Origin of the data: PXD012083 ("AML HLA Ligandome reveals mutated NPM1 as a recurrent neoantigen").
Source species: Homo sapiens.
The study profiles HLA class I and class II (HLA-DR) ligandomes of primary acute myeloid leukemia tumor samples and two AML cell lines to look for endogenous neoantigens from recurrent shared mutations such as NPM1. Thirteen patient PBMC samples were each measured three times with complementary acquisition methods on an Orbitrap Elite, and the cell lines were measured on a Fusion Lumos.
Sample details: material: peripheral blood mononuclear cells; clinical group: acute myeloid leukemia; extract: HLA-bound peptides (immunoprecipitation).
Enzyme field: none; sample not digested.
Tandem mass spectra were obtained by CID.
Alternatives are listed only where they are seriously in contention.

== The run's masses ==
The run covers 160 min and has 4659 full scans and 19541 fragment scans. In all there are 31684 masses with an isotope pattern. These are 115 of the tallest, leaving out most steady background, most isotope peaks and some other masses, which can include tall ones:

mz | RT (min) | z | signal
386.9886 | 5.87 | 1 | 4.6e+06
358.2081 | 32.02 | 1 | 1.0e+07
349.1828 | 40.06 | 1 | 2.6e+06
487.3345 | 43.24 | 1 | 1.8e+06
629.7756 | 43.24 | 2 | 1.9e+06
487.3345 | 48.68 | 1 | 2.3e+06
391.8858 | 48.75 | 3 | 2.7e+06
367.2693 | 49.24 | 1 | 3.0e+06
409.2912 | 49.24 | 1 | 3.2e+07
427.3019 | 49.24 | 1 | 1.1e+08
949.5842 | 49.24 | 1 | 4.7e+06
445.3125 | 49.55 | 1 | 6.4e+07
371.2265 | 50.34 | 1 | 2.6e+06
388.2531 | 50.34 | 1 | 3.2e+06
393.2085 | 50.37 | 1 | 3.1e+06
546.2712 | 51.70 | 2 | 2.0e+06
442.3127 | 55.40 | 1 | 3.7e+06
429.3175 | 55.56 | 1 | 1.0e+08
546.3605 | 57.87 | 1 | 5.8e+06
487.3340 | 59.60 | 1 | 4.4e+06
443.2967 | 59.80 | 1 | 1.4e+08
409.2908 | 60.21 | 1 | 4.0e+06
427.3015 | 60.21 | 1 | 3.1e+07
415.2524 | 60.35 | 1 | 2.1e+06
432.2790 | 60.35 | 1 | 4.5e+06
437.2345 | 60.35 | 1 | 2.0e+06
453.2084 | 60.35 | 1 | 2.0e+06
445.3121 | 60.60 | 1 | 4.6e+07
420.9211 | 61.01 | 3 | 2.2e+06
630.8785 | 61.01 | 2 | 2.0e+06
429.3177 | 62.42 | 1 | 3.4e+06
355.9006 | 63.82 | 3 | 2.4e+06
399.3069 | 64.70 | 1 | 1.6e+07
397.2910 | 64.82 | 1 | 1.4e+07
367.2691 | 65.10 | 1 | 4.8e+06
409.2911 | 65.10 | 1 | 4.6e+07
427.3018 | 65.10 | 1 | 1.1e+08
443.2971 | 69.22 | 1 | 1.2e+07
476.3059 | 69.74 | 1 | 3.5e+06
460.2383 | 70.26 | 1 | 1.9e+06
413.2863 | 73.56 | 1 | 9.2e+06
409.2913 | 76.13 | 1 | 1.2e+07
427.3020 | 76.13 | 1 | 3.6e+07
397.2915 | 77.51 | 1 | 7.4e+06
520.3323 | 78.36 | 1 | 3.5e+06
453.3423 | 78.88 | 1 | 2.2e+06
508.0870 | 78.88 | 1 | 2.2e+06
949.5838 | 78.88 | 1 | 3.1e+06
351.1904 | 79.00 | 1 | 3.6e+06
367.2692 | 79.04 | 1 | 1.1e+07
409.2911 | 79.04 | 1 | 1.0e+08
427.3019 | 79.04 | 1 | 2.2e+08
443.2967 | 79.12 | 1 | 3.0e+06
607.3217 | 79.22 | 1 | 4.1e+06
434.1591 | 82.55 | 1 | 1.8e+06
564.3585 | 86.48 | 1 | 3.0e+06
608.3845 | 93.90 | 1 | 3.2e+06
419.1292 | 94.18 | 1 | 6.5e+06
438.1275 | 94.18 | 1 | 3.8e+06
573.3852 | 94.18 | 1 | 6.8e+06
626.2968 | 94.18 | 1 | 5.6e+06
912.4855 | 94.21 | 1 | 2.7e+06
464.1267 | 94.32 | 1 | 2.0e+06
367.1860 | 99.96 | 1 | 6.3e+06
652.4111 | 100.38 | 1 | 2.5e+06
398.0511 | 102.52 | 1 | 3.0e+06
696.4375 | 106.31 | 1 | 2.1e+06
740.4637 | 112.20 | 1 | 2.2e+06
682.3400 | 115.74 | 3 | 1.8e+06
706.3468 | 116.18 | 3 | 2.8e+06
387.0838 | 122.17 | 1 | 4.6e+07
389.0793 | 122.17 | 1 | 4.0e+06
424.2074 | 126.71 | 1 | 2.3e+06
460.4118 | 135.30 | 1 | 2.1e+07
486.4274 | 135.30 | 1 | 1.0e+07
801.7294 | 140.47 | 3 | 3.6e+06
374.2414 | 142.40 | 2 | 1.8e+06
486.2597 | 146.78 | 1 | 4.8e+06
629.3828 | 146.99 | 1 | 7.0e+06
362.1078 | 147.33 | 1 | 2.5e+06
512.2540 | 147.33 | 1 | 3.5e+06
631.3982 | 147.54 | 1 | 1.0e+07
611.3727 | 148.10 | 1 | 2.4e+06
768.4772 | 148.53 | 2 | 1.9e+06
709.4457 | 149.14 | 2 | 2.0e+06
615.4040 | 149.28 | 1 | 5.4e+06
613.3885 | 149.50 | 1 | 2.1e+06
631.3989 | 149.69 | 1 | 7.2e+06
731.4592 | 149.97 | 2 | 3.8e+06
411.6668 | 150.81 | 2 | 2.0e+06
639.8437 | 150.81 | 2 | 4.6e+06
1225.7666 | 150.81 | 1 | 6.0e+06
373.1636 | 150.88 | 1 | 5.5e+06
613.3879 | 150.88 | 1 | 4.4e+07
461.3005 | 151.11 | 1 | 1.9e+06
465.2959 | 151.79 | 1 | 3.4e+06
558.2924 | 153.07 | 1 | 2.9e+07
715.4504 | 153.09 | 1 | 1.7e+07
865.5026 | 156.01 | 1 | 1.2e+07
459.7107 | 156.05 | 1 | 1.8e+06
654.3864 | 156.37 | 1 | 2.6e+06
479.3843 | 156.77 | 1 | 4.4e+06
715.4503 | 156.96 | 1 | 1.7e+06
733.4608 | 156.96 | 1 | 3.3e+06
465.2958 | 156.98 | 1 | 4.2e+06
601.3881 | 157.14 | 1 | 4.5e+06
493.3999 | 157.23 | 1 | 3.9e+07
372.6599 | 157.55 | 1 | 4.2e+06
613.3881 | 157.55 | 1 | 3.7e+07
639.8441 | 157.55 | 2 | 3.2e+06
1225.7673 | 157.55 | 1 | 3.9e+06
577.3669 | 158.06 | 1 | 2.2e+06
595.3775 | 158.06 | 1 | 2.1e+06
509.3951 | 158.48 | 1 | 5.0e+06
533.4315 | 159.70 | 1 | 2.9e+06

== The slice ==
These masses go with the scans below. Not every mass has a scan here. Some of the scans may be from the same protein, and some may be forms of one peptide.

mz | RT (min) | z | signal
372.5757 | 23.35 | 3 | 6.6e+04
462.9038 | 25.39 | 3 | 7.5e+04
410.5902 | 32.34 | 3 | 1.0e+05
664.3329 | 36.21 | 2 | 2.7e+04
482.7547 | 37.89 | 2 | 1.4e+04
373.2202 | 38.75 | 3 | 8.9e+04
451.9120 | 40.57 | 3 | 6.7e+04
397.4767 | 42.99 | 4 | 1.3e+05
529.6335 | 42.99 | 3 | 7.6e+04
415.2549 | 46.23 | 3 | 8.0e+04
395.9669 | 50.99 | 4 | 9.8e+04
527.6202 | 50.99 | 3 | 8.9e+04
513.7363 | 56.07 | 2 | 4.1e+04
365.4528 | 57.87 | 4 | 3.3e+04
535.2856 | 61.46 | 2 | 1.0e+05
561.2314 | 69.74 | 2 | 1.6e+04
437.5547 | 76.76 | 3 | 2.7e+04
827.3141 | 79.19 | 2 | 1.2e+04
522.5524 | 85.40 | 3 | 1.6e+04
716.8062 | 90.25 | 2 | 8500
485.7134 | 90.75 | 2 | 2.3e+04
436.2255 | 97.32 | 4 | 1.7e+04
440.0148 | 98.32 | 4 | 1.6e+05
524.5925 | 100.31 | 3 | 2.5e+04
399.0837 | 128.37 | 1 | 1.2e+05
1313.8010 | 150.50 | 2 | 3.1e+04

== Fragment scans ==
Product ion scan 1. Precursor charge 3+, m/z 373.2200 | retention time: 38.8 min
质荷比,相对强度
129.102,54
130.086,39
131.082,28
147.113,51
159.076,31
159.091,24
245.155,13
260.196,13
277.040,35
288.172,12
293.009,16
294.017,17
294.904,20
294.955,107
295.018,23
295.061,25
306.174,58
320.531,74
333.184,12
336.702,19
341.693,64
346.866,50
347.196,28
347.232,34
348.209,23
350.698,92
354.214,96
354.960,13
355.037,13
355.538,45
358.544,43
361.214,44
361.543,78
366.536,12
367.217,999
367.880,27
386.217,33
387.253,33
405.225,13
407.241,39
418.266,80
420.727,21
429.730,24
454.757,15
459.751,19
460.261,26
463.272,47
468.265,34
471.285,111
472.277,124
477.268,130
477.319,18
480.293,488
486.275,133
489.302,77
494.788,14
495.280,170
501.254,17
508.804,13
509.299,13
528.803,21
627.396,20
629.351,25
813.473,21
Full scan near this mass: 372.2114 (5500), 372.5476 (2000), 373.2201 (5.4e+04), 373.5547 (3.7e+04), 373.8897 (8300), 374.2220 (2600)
Sequences that fit:
1) GTWRKAASLK 99%
From: Large ribosomal subunit protein uL4 (RPL4, P36578)
Explained peaks: 147.113 y1 +K, 260.196 y2 +L, 347.232 y3 +S, 418.266 y4 +A, 489.302 y5 +A, 245.155 y5++, 387.253 y7++ +RK, 480.293 y8++ +W, 320.531 y8+++, 354.214 y9+++ +T, 159.076 b2 +GT, 501.254 b4 +WR, 629.351 b5 +K, 350.698 b6++ +A, 386.217 b7++ +A, 429.730 b8++ +S, 486.275 b9++ +L, 129.102 y1-H2O, 130.086 y1-NH3, 472.277 y5-NH3, 306.174 b5-H2O++, 341.693 b6-H2O++, 420.727 b8-H2O++, 477.268 b9-H2O++, 131.082 a2, 367.217 precursor-H2O+++, 471.285 int WRK, 159.091 immonium W

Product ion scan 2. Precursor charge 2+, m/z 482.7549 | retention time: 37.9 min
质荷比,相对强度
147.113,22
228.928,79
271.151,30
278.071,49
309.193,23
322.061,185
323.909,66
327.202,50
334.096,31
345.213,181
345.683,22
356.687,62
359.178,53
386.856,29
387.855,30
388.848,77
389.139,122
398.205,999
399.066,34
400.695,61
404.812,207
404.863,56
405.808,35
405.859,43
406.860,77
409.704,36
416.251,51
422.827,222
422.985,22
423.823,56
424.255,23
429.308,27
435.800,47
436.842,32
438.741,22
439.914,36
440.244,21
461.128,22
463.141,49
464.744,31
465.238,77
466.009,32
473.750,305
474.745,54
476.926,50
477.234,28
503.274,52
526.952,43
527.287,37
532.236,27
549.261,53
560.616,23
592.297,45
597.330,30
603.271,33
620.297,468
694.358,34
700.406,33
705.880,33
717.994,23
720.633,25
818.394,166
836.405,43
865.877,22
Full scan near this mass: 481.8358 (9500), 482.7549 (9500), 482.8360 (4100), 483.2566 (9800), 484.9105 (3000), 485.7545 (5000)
Sequences that fit:
1) GGRMFAPTK 99%
From: Large ribosomal subunit protein uL4 (RPL4, P36578)
Explained peaks: 147.113 y1 +K, 345.213 y3 +PT, 416.251 y4 +A, 694.358 y6 +MF, 271.151 b3 +GGR, 549.261 b5 +MF, 620.297 b6 +A, 359.178 b7++ +P, 818.394 b8 +T, 409.704 b8++, 327.202 y3-H2O, 532.236 b5-NH3, 603.271 b6-NH3, 400.695 b8-H2O++, 473.750 precursor-H2O++

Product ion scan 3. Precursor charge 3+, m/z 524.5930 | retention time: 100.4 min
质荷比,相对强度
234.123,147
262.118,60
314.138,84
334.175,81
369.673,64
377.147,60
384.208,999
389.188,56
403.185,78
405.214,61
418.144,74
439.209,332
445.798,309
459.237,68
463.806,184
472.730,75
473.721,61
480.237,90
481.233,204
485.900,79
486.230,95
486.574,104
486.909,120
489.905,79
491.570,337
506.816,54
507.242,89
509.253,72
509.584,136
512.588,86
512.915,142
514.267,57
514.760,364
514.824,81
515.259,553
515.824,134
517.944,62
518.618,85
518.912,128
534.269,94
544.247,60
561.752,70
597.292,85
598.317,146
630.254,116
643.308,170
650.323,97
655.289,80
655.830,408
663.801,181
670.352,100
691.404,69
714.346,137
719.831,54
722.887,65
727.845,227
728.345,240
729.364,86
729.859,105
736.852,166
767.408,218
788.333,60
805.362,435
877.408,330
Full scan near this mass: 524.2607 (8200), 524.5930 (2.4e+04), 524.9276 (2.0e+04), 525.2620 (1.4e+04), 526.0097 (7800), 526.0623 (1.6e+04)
Sequences that fit:
1) NFDKYHPGYFGKV 99%
From: Large ribosomal subunit protein uL15 (RPL27A, P46776)
Explained peaks: 670.352 y6, 767.408 y7 +P, 384.208 y7++, 534.269 y9++ +YH, 598.317 y10++ +K, 655.830 y11++ +D, 729.364 y12++ +F, 262.118 b2 +NF, 377.147 b3 +D, 805.362 b6 +KYH, 403.185 b6++, 561.752 b9++ +PGY, 663.801 b11++ +FG, 727.845 b12++ +K, 788.333 b6-NH3, 655.289 b11-NH3++, 234.123 a2, 518.912 precursor-NH3+++, 544.247 int DKYH, 728.345 b12++ 13C, 729.859 y12++ 13C

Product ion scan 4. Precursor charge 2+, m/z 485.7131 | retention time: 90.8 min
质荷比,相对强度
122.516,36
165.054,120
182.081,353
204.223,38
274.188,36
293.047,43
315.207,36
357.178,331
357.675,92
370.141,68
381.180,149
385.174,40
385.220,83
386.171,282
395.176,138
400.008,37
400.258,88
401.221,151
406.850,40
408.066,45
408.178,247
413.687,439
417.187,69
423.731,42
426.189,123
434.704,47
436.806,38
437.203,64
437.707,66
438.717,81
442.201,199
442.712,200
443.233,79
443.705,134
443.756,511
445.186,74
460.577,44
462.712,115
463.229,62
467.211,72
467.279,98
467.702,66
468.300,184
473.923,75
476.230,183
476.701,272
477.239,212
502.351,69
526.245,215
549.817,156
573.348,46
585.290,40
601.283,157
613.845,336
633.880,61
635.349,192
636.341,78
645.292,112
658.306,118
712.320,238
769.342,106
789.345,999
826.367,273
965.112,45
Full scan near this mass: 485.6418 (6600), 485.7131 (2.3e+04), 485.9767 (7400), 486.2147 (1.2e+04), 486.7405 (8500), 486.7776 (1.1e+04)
Sequences that fit:
1) SGGGWRGMY 99%
From: Heterogeneous nuclear ribonucleoprotein H3 (HNRNPH3, P31942)
Explained peaks: 182.081 y1 +Y, 370.141 y3 +GM, 526.245 y4 +R, 712.320 y5 +W, 769.342 y6 +G, 385.174 y6++, 826.367 y7 +G, 413.687 y7++, 442.201 y8++ +G, 445.186 b5, 601.283 b6 +R, 658.306 b7 +G, 789.345 b8 +M, 395.176 b8++, 386.171 b8-H2O++, 417.187 a5, 476.701 precursor-H2O++

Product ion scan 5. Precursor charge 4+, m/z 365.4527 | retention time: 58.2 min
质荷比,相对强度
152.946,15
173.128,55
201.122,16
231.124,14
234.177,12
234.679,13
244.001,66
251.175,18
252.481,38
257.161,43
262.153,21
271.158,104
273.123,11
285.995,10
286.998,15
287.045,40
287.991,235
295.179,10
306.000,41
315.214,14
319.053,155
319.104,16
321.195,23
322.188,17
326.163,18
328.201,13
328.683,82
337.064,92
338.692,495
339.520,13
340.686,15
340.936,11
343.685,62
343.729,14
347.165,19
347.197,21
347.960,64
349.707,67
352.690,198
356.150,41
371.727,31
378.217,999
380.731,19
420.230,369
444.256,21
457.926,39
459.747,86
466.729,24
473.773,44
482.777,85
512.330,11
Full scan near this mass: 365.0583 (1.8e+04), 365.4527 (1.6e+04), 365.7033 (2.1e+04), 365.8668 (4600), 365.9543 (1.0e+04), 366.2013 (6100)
Sequences that fit:
1) SLRSPYGGGRPGRV 99%
From: Small ribosomal subunit protein uS4 (RPS9, P46781)
Explained peaks: 321.195 y6++, 349.707 y7++ +G, 378.217 y8++ +G, 252.481 y8+++, 459.747 y9++ +Y, 420.230 y12+++ +RSP, 457.926 y13+++ +L, 201.122 b2 +SL, 444.256 b4 +RS, 271.158 b5++ +P, 352.690 b6++ +Y, 257.161 y2-NH3, 262.153 b5-H2O++, 343.685 b6-H2O++, 173.128 a2

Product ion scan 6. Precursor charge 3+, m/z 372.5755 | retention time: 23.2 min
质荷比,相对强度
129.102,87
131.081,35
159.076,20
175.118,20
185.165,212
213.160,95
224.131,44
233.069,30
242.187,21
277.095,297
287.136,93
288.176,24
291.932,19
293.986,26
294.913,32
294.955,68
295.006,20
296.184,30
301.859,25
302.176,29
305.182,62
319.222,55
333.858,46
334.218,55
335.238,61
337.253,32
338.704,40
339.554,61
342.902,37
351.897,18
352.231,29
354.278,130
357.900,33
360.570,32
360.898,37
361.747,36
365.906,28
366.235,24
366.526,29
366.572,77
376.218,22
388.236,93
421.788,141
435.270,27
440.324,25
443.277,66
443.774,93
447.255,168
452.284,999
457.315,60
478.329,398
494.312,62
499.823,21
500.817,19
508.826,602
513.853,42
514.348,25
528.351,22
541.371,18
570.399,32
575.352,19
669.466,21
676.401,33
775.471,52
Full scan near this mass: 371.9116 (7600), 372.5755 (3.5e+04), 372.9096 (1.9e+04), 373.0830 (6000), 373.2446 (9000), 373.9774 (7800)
Sequences that fit:
1) VLKVTKAAGTK 99%
From: Small ribosomal subunit protein uS17 (RPS11, P62280)
Explained peaks: 305.182 y3 +GTK, 376.218 y4 +A, 447.255 y5 +A, 224.131 y5++, 575.352 y6 +K, 288.176 y6++, 676.401 y7 +T, 338.704 y7++, 775.471 y8 +V, 388.236 y8++, 452.284 y9++ +K, 301.859 y9+++, 508.826 y10++ +L, 339.554 y10+++, 213.160 b2 +VL, 440.324 b4 +KV, 541.371 b5 +T, 669.466 b6 +K, 335.238 b6++, 129.102 y1-H2O, 443.277 y9-H2O++, 443.774 y9-NH3++, 499.823 y10-H2O++, 361.747 b7-H2O++, 185.165 a2, 366.572 precursor-H2O+++, 131.081 int GT-CO, 159.076 int GT, 242.187 int LK, 457.315 int KVTK

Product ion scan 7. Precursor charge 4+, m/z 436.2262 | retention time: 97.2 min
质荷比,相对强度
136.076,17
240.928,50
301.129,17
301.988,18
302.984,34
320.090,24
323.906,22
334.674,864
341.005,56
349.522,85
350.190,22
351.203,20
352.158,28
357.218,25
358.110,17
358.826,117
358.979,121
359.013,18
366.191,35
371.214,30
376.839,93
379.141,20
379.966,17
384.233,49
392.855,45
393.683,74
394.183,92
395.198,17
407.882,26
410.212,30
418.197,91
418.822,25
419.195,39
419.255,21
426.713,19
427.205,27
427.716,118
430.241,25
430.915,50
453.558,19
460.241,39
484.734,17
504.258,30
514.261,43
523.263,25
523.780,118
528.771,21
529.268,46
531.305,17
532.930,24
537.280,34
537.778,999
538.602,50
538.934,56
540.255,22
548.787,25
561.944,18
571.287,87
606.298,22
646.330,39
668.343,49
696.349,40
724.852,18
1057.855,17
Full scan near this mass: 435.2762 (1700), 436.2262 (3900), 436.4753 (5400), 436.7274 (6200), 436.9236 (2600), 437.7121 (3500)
Sequences that fit:
1) RINFDKYHPGYFGK 99%
From: Large ribosomal subunit protein uL15 (RPL27A, P46776)
Explained peaks: 351.203 y3 +FGK, 514.261 y4 +Y, 571.287 y5 +G, 668.343 y6 +P, 334.674 y6++, 484.734 y8++ +YH, 548.787 y9++ +K, 366.191 y9+++, 606.298 y10++ +D, 453.558 y11+++ +F, 529.268 y13+++ +IN, 384.233 b3 +RIN, 531.305 b4 +F, 646.330 b5 +D, 537.778 b8++ +KYH, 410.212 b10+++ +PG, 696.349 b11++ +Y, 460.241 b7-H2O++, 528.771 b8-H2O++, 301.129 int YH, 136.076 immonium Y

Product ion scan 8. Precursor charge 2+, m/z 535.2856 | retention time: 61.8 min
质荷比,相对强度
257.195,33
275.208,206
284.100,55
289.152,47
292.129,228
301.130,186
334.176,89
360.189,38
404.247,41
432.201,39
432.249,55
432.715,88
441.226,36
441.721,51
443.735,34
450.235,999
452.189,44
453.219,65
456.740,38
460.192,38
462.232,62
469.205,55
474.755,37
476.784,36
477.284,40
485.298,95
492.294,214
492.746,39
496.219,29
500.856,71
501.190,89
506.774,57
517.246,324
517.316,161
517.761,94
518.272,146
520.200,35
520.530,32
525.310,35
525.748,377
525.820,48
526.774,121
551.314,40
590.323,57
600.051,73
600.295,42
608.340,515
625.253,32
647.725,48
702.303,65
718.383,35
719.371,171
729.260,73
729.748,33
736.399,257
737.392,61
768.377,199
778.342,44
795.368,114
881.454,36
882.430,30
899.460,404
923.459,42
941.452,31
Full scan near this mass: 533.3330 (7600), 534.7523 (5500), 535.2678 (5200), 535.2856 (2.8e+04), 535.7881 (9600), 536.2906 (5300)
Sequences that fit:
1) GIYQGFEKK 99%
From: Protein kinase C delta type (PRKCD, Q05655)
Explained peaks: 275.208 y2 +KK, 404.247 y3 +E, 551.314 y4 +F, 608.340 y5 +G, 736.399 y6 +Q, 899.460 y7 +Y, 450.235 y7++, 506.774 y8++ +I, 334.176 b3 +GIY, 462.232 b4 +Q, 795.368 b7 +GFE, 923.459 b8 +K, 257.195 y2-H2O, 590.323 y5-H2O, 718.383 y6-H2O, 719.371 y6-NH3, 360.189 y6-NH3++, 881.454 y7-H2O, 882.430 y7-NH3, 441.226 y7-H2O++, 441.721 y7-NH3++, 778.342 b7-NH3, 526.774 precursor-NH3++, 292.129 int YQ, 496.219 int YQGF

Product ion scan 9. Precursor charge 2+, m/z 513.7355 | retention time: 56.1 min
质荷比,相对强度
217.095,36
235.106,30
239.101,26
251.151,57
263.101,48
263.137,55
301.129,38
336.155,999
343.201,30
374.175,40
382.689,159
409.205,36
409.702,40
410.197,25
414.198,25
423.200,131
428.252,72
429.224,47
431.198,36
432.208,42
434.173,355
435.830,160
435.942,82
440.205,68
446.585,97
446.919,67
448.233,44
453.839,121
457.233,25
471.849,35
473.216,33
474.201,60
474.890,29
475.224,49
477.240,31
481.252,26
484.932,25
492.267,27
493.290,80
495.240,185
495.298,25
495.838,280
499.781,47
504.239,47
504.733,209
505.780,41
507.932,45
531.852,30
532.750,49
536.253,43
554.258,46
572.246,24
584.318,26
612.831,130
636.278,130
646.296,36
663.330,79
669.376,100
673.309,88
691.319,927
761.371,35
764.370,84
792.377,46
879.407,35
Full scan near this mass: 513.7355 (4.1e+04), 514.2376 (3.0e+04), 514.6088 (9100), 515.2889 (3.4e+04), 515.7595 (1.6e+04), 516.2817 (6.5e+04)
Sequences that fit:
1) FDKYHPGY 99%
From: Large ribosomal subunit protein uL15 (RPL27A, P46776)
Explained peaks: 239.101 y2 +GY, 336.155 y3 +P, 473.216 y4 +H, 636.278 y5 +Y, 764.370 y6 +K, 382.689 y6++, 879.407 y7 +D, 440.205 y7++, 263.101 b2 +FD, 554.258 b4 +KY, 691.319 b5 +H, 423.200 b7++ +PG, 431.198 y7-H2O++, 374.175 b3-NH3, 536.253 b4-H2O, 673.309 b5-H2O, 414.198 b7-H2O++, 235.106 a2, 504.733 precursor-H2O++, 301.129 int YH, 429.224 int KYH

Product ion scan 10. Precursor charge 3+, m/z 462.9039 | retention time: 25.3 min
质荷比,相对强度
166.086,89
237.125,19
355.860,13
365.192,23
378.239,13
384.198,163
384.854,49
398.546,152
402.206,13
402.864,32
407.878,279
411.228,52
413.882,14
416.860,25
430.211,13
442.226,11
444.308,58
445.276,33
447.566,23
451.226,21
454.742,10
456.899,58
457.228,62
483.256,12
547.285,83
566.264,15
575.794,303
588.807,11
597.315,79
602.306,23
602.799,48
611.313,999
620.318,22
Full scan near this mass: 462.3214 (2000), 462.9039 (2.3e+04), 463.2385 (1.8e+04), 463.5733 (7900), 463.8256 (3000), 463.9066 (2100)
Sequences that fit:
1) VRGGGTHRSGQGAF 99%
From: Large ribosomal subunit protein uL4 (RPL4, P36578)
Explained peaks: 166.086 y1 +F, 237.125 y2 +A, 566.264 y6, 430.211 y8++ +HR, 411.228 b8++, 454.742 b9++ +S, 483.256 b10++ +G, 547.285 b11++ +Q, 575.794 b12++ +G, 611.313 b13++ +A, 602.306 b13-H2O++, 602.799 b13-NH3++, 456.899 precursor-H2O+++, 457.228 precursor-NH3+++

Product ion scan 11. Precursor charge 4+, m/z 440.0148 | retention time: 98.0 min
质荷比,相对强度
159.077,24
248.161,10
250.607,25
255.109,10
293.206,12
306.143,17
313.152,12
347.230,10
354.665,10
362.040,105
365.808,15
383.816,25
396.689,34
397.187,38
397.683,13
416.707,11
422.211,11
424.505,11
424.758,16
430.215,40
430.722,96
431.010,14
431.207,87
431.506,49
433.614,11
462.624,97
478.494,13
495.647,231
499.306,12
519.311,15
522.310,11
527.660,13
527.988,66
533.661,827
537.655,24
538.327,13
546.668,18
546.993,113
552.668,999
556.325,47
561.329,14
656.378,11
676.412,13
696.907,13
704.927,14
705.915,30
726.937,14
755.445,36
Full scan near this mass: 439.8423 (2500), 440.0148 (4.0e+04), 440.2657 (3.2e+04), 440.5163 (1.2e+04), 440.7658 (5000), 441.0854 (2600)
Sequences that fit:
1) TGNVSIRGRILSGVVTK 98%
From: Small ribosomal subunit protein uS17 (RPS11, P62280)
Explained peaks: 248.161 y2 +TK, 347.230 y3 +V, 433.614 y12+++, 462.624 y13+++ +S, 495.647 y14+++ +V, 533.661 y15+++ +N, 552.668 y16+++ +G, 159.077 b2 +TG, 656.378 b13++, 705.915 b14++ +V, 755.445 b15++ +V, 537.655 b16+++ +T, 255.109 b3-H2O, 696.907 b14-H2O++

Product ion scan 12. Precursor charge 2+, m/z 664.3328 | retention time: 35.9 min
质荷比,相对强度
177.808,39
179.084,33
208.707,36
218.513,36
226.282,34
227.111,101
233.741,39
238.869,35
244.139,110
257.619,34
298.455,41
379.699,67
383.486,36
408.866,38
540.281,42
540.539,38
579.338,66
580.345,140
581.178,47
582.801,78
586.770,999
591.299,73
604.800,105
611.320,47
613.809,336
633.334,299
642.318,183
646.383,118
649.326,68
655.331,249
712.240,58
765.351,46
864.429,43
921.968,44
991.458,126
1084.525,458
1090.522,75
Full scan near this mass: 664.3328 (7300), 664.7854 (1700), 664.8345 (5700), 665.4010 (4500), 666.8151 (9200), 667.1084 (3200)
Sequences that fit: not identified

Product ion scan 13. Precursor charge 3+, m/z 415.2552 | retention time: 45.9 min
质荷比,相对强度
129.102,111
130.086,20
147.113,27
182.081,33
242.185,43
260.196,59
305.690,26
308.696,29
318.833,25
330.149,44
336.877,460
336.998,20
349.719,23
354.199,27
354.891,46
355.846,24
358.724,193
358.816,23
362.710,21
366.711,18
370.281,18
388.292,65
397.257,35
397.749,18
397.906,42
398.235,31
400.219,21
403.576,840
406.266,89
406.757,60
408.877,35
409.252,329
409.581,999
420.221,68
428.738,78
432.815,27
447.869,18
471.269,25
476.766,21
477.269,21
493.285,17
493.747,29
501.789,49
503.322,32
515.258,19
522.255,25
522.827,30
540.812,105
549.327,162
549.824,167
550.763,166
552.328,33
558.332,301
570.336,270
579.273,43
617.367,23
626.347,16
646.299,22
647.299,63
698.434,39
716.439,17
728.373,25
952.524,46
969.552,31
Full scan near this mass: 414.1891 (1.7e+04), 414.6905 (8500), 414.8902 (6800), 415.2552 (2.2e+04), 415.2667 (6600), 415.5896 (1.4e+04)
Sequences that fit:
1) KLKAWNDIKK 99%
From: Large ribosomal subunit protein uL4 (RPL4, P36578)
Explained peaks: 147.113 y1 +K, 388.292 y3 +IK, 503.322 y4 +D, 617.367 y5 +N, 501.789 y8++ +KAW, 558.332 y9++ +L, 242.185 b2 +KL, 370.281 b3 +K, 428.738 b7++, 969.552 b8 +I, 549.327 b9++ +K, 129.102 y1-H2O, 130.086 y1-NH3, 549.824 y9-NH3++, 305.690 b5-NH3++, 362.710 b6-NH3++, 420.221 b7-NH3++, 952.524 b8-NH3, 476.766 b8-NH3++, 540.812 b9-NH3++, 409.252 precursor-H2O+++, 409.581 precursor-NH3+++, 477.269 b8-NH3++ 13C

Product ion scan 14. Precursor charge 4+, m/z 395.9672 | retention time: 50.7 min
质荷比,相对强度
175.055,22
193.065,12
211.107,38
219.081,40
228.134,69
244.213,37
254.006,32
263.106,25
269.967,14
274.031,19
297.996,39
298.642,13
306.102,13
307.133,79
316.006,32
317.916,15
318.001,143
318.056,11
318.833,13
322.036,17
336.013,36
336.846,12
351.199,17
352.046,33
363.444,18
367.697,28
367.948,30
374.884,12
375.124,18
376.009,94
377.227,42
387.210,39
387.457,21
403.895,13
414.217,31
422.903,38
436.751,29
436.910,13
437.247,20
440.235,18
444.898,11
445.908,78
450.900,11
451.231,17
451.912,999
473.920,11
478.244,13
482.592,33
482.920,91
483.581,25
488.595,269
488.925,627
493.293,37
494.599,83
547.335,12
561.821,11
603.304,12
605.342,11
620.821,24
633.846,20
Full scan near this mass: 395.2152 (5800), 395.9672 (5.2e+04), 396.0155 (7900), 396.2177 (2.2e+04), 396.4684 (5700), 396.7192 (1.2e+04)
Sequences that fit:
1) VQSGSHLAAREKANL 99%
From: Catalase (CAT, P04040)
Explained peaks: 436.751 y8++, 493.293 y9++ +L, 561.821 y10++ +H, 374.884 y10+++, 605.342 y11++ +S, 403.895 y11+++, 633.846 y12++ +G, 422.903 y12+++, 451.912 y13+++ +S, 494.599 y14+++ +Q, 228.134 b2 +VQ, 298.642 b6++, 445.908 b13+++, 211.107 b2-NH3

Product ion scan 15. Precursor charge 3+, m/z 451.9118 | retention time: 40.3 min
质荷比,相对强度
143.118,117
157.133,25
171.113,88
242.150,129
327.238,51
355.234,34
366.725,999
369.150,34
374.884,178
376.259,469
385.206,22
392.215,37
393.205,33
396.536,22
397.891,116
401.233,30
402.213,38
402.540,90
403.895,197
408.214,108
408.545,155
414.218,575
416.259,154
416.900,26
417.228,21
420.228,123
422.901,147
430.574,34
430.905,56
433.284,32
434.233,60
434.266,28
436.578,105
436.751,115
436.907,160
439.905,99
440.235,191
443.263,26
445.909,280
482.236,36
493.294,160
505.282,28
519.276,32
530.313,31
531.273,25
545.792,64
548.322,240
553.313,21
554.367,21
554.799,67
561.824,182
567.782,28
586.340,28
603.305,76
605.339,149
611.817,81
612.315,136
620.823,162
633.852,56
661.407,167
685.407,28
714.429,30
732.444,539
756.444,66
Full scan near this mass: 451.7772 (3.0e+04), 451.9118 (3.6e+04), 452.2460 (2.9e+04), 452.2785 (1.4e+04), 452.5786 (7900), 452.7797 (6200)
Relative to scan 14, the neutral mass is about 227.13 Da lighter. Shared peaks include that scan's y8++, y9++, y10++, y10+++, y11++, y11+++, y12++ and y12+++.
Sequences that fit:
1) SGSHLAAREKANL 99%
From: Catalase (CAT, P04040)
Explained peaks: 401.233 y7++, 436.751 y8++ +A, 493.294 y9++ +L, 561.824 y10++ +H, 374.884 y10+++, 605.339 y11++ +S, 403.895 y11+++, 633.852 y12++ +G, 422.901 y12+++, 369.150 b4, 482.236 b5 +L, 519.276 b10++, 554.799 b11++ +A, 611.817 b12++ +N, 553.313 y10-NH3++, 545.792 b11-H2O++, 603.305 b12-NH3++, 445.909 precursor-H2O+++

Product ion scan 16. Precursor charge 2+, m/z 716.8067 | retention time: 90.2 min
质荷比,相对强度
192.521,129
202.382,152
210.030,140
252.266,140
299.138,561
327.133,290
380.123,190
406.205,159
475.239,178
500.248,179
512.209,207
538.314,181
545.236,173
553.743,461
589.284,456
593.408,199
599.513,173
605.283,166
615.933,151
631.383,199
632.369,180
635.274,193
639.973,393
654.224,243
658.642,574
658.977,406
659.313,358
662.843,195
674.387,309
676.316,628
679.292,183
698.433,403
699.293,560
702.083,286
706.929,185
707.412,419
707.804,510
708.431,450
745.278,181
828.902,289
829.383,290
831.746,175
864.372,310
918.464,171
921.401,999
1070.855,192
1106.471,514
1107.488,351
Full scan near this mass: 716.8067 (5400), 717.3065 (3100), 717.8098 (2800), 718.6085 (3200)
Sequences that fit:
1) YYGQGGMSGGGWRG 99%
From: Heterogeneous nuclear ribonucleoprotein H3 (HNRNPH3, P31942)
Explained peaks: 475.239 y4, 589.284 y6 +GG, 676.316 y7 +S, 864.372 y9 +GM, 921.401 y10 +G, 1106.471 y12 +GQ, 553.743 y12++, 635.274 y13++ +Y, 327.133 b2 +YY, 512.209 b4 +GQ, 679.292 b13++, 545.236 y12-NH3++, 299.138 a2, 707.804 precursor-H2O++

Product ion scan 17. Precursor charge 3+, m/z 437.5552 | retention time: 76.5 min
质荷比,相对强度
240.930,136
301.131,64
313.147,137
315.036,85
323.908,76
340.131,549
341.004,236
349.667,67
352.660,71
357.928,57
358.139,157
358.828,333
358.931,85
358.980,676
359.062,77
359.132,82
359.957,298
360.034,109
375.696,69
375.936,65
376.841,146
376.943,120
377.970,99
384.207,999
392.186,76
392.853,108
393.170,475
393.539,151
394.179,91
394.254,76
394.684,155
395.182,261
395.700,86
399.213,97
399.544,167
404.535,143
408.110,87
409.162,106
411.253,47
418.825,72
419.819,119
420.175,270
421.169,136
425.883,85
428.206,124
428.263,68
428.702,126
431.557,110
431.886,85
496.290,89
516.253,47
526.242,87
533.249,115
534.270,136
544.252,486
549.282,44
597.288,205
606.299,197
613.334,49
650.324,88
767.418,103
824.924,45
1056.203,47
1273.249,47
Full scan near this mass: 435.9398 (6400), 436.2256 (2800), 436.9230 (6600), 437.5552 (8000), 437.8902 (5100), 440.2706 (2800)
Against scan 3, the neutral mass is about 261.11 Da lighter. Shared peaks include scan 3's y7, y7++ and y9++. Moved by the same mass, divided by the ion's charge: that scan's b6 to 544.252 (b4 here), b11++ to 533.249 (b9++ here), b12++ to 597.288 (b10++ here).
Sequences that fit:
1) DKYHPGYFGKV 98%
From: Large ribosomal subunit protein uL15 (RPL27A, P46776)
Explained peaks: 613.334 y5, 767.418 y7 +PG, 384.207 y7++, 534.270 y9++ +YH, 399.213 y10+++ +K, 544.252 b4, 349.667 b6++ +PG, 533.249 b9++ +YFG, 597.288 b10++ +K, 375.696 y7-NH3++, 526.242 b4-H2O, 516.253 a4, 431.557 precursor-H2O+++, 431.886 precursor-NH3+++

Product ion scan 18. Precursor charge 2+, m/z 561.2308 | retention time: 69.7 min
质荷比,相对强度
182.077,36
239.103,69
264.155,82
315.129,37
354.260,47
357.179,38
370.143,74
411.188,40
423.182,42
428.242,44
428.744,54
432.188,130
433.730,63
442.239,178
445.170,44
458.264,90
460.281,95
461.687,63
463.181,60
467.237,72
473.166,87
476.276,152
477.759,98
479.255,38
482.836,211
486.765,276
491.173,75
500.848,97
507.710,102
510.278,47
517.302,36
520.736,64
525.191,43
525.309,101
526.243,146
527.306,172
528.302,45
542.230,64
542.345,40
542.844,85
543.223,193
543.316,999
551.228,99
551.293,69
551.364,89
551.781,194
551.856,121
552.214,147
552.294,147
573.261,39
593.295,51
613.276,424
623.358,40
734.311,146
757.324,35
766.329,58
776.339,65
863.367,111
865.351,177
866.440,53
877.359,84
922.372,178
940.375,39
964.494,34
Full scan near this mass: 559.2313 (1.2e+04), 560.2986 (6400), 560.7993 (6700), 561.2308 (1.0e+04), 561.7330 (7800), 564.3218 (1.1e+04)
Sequences that fit:
1) EESYSRMGY 99%
From: Splicing factor, proline- and glutamine-rich (SFPQ, P23246)
Explained peaks: 239.103 y2 +GY, 370.143 y3 +M, 526.243 y4 +R, 613.276 y5 +S, 776.339 y6 +Y, 863.367 y7 +S, 432.188 y7++, 940.375 b8, 423.182 y7-H2O++, 491.173 b4-H2O, 734.311 b6-H2O, 865.351 b7-H2O, 922.372 b8-H2O, 461.687 b8-H2O++

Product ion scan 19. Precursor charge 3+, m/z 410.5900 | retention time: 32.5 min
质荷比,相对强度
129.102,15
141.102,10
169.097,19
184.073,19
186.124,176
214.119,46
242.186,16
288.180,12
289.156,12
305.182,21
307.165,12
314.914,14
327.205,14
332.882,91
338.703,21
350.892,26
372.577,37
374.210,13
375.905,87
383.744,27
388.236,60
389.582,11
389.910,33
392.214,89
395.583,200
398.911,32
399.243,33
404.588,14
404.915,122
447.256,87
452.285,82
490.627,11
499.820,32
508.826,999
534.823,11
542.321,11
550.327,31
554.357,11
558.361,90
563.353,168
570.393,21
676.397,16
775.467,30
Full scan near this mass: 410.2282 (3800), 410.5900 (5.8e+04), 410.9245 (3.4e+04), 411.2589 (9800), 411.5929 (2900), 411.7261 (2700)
Against scan 6, the neutral mass is about 114.04 Da heavier. Shared peaks include that scan's y5, y6++, y7, y7++, y8, y8++, y9++ and y10++. Shifted by that mass: that scan's b2 to 327.205 (b3 here).
Sequences that fit:
1) NVLKVTKAAGTK 99%
From: Small ribosomal subunit protein uS17 (RPS11, P62280)
Explained peaks: 305.182 y3 +GTK, 447.256 y5 +AA, 288.180 y6++ +K, 676.397 y7 +T, 338.703 y7++, 775.467 y8 +V, 388.236 y8++, 452.285 y9++ +K, 508.826 y10++ +L, 558.361 y11++ +V, 372.577 y11+++, 214.119 b2 +NV, 327.205 b3 +L, 129.102 y1-H2O, 499.820 y10-H2O++, 383.744 b7-NH3++, 186.124 a2, 404.588 precursor-H2O+++, 404.915 precursor-NH3+++, 242.186 int LK

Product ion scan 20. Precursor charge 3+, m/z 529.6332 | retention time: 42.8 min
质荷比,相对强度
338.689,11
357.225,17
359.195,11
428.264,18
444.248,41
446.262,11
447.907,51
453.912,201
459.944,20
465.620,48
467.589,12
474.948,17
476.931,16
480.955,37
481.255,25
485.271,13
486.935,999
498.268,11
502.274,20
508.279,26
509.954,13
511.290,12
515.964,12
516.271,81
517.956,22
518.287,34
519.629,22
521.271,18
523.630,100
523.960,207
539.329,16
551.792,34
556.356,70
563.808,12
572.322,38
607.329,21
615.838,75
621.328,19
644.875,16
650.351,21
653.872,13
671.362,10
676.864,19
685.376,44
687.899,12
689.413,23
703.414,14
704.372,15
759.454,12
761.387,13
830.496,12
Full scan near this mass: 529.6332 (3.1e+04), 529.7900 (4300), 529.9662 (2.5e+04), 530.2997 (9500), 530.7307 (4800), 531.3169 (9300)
Sequences that fit:
1) SLRSPYGGGRPGRVK 90%
From: Small ribosomal subunit protein uS4 (RPS9, P46781)
Explained peaks: 556.356 y5, 572.322 y11++, 615.838 y12++ +S, 357.225 b3 +SLR, 704.372 b6 +SPY, 761.387 b7 +G, 516.271 b10++ +GGR, 671.362 b13++ +PGR, 539.329 y5-NH3, 563.808 y11-NH3++, 607.329 y12-NH3++, 685.376 y13-NH3++, 523.630 precursor-H2O+++, 523.960 precursor-NH3+++

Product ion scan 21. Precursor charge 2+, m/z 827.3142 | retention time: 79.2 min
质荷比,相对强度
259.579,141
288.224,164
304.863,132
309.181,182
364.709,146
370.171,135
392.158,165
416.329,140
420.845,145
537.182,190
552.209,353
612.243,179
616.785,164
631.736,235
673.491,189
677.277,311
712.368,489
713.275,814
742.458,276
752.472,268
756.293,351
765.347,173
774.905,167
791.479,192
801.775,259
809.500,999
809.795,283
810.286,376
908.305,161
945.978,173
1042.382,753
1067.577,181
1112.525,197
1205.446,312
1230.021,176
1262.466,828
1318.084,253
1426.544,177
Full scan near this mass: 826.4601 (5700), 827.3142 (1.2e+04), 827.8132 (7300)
Sequences that fit:
1) NNYGYGNDGFDDRM[Oxidation] 90%
From: Heterogeneous nuclear ribonucleoprotein H3 (HNRNPH3, P31942)
Explained peaks: 552.209 y4, 756.293 y6 +GF, 1042.382 y9 +GND, 1205.446 y10 +Y, 1262.466 y11 +G, 631.736 y11++, 713.275 y12++ +Y, 392.158 b3 +NNY, 612.243 b5 +GY

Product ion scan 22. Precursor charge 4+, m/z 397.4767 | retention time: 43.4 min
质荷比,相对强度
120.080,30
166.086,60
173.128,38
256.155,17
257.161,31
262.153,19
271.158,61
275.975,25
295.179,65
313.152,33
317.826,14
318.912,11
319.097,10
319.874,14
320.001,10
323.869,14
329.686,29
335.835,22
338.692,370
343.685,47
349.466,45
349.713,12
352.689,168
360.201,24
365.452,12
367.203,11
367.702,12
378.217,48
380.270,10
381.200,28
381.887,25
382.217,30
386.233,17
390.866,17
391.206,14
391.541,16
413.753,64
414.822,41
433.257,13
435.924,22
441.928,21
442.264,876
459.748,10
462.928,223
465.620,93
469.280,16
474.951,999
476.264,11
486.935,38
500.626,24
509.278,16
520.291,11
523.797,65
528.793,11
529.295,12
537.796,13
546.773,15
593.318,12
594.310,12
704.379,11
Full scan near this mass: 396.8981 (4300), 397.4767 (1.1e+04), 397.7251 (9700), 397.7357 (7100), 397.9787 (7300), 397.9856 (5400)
Against scan 5, this peptide measures about 128.10 Da heavier. Shared peaks include scan 5's b5++ and b6++. Shifted by that mass, divided by the ion's charge: that scan's y7++ to 413.753 (y8++ here), y8++ to 442.264 (y9++ here), y8+++ to 295.179 (y9+++ here), y9++ to 523.797 (y10++ here), y12+++ to 462.928 (y13+++ here).
Sequences that fit:
1) SLRSPYGGGRPGRVK 99%
From: Small ribosomal subunit protein uS4 (RPS9, P46781)
Explained peaks: 257.161 y7+++, 413.753 y8++ +G, 442.264 y9++ +G, 295.179 y9+++, 523.797 y10++ +Y, 381.887 y11+++ +P, 462.928 y13+++ +RS, 500.626 y14+++ +L, 271.158 b5++, 704.379 b6 +Y, 352.689 b6++, 381.200 b7++ +G, 262.153 b5-H2O++, 343.685 b6-H2O++, 173.128 a2

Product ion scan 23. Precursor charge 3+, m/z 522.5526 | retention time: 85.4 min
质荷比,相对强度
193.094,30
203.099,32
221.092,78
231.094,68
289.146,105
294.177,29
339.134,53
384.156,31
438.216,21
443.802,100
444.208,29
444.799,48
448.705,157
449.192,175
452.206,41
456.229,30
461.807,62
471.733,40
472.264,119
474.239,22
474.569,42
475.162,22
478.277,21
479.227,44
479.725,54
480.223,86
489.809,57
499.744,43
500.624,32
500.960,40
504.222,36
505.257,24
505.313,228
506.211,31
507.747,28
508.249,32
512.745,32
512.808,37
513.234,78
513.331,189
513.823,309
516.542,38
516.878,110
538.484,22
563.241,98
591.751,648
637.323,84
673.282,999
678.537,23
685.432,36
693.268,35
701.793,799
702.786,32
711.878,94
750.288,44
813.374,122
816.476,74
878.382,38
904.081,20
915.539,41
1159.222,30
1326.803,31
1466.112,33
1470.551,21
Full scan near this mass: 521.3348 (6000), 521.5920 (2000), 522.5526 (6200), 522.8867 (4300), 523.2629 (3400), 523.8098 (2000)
Sequences that fit:
1) YGYGNDGFDDRMR 99%
From: Heterogeneous nuclear ribonucleoprotein H3 (HNRNPH3, P31942)
Explained peaks: 289.146 y4++, 448.705 y7++ +GFD, 563.241 y9++ +ND, 591.751 y10++ +G, 673.282 y11++ +Y, 449.192 y11+++, 701.793 y12++ +G, 221.092 b2 +YG, 384.156 b3 +Y, 516.878 precursor-NH3+++

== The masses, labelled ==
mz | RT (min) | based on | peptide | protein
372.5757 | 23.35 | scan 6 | VLKVTKAAGTK | RPS11
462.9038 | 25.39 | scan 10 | VRGGGTHRSGQGAF | RPL4
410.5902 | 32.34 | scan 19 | NVLKVTKAAGTK | RPS11
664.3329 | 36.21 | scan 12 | unknown | -
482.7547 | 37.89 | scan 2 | GGRMFAPTK | RPL4
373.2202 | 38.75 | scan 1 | GTWRKAASLK | RPL4
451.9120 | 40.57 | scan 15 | SGSHLAAREKANL | CAT
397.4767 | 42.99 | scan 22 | SLRSPYGGGRPGRVK | RPS9
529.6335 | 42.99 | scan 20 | SLRSPYGGGRPGRVK | RPS9
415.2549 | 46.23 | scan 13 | KLKAWNDIKK | RPL4
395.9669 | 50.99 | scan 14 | VQSGSHLAAREKANL | CAT
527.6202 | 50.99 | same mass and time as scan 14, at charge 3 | VQSGSHLAAREKANL | CAT
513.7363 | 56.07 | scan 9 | FDKYHPGY | RPL27A
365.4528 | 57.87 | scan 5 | SLRSPYGGGRPGRV | RPS9
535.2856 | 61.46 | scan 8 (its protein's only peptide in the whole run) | GIYQGFEKK | PRKCD (rests on one peptide)
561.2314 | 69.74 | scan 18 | EESYSRMGY | SFPQ
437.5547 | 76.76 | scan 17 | DKYHPGYFGKV | RPL27A
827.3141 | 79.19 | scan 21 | NNYGYGNDGFDDRM[Oxidation] | HNRNPH3
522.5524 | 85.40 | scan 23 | YGYGNDGFDDRMR | HNRNPH3
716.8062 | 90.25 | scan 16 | YYGQGGMSGGGWRG | HNRNPH3
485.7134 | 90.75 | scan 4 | SGGGWRGMY | HNRNPH3
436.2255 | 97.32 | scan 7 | RINFDKYHPGYFGK | RPL27A
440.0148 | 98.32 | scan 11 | TGNVSIRGRILSGVVTK | RPS11
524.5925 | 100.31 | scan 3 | NFDKYHPGYFGKV | RPL27A
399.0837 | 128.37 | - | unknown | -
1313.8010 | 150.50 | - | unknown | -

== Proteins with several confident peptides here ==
- Scans 1, 2, 10 and 13: 4 peptides of Large ribosomal subunit protein uL4 (RPL4, P36578). These scans cover residues 79-92, 98-106, 173-182 and 265-274 of its 427 residues.
- Scans 3, 7, 9 and 17: 4 peptides of Large ribosomal subunit protein uL15 (RPL27A, P46776). These scans cover residues 42-56 of its 148 residues.
- Scans 4, 16, 21 and 23: 4 peptides of Heterogeneous nuclear ribonucleoprotein H3 (HNRNPH3, P31942). These scans cover residues 157-171 and 331-346 of its 346 residues.
- Scans 5, 20 and 22: 2 peptides of Small ribosomal subunit protein uS4 (RPS9, P46781). These scans cover residues 160-174 of its 194 residues.
- Scans 6, 11 and 19: 3 peptides of Small ribosomal subunit protein uS17 (RPS11, P62280). These scans cover residues 63-79 and 141-152 of its 158 residues.
- Scans 14 and 15: 2 peptides of Catalase (CAT, P04040). These scans cover residues 513-527 of its 527 residues.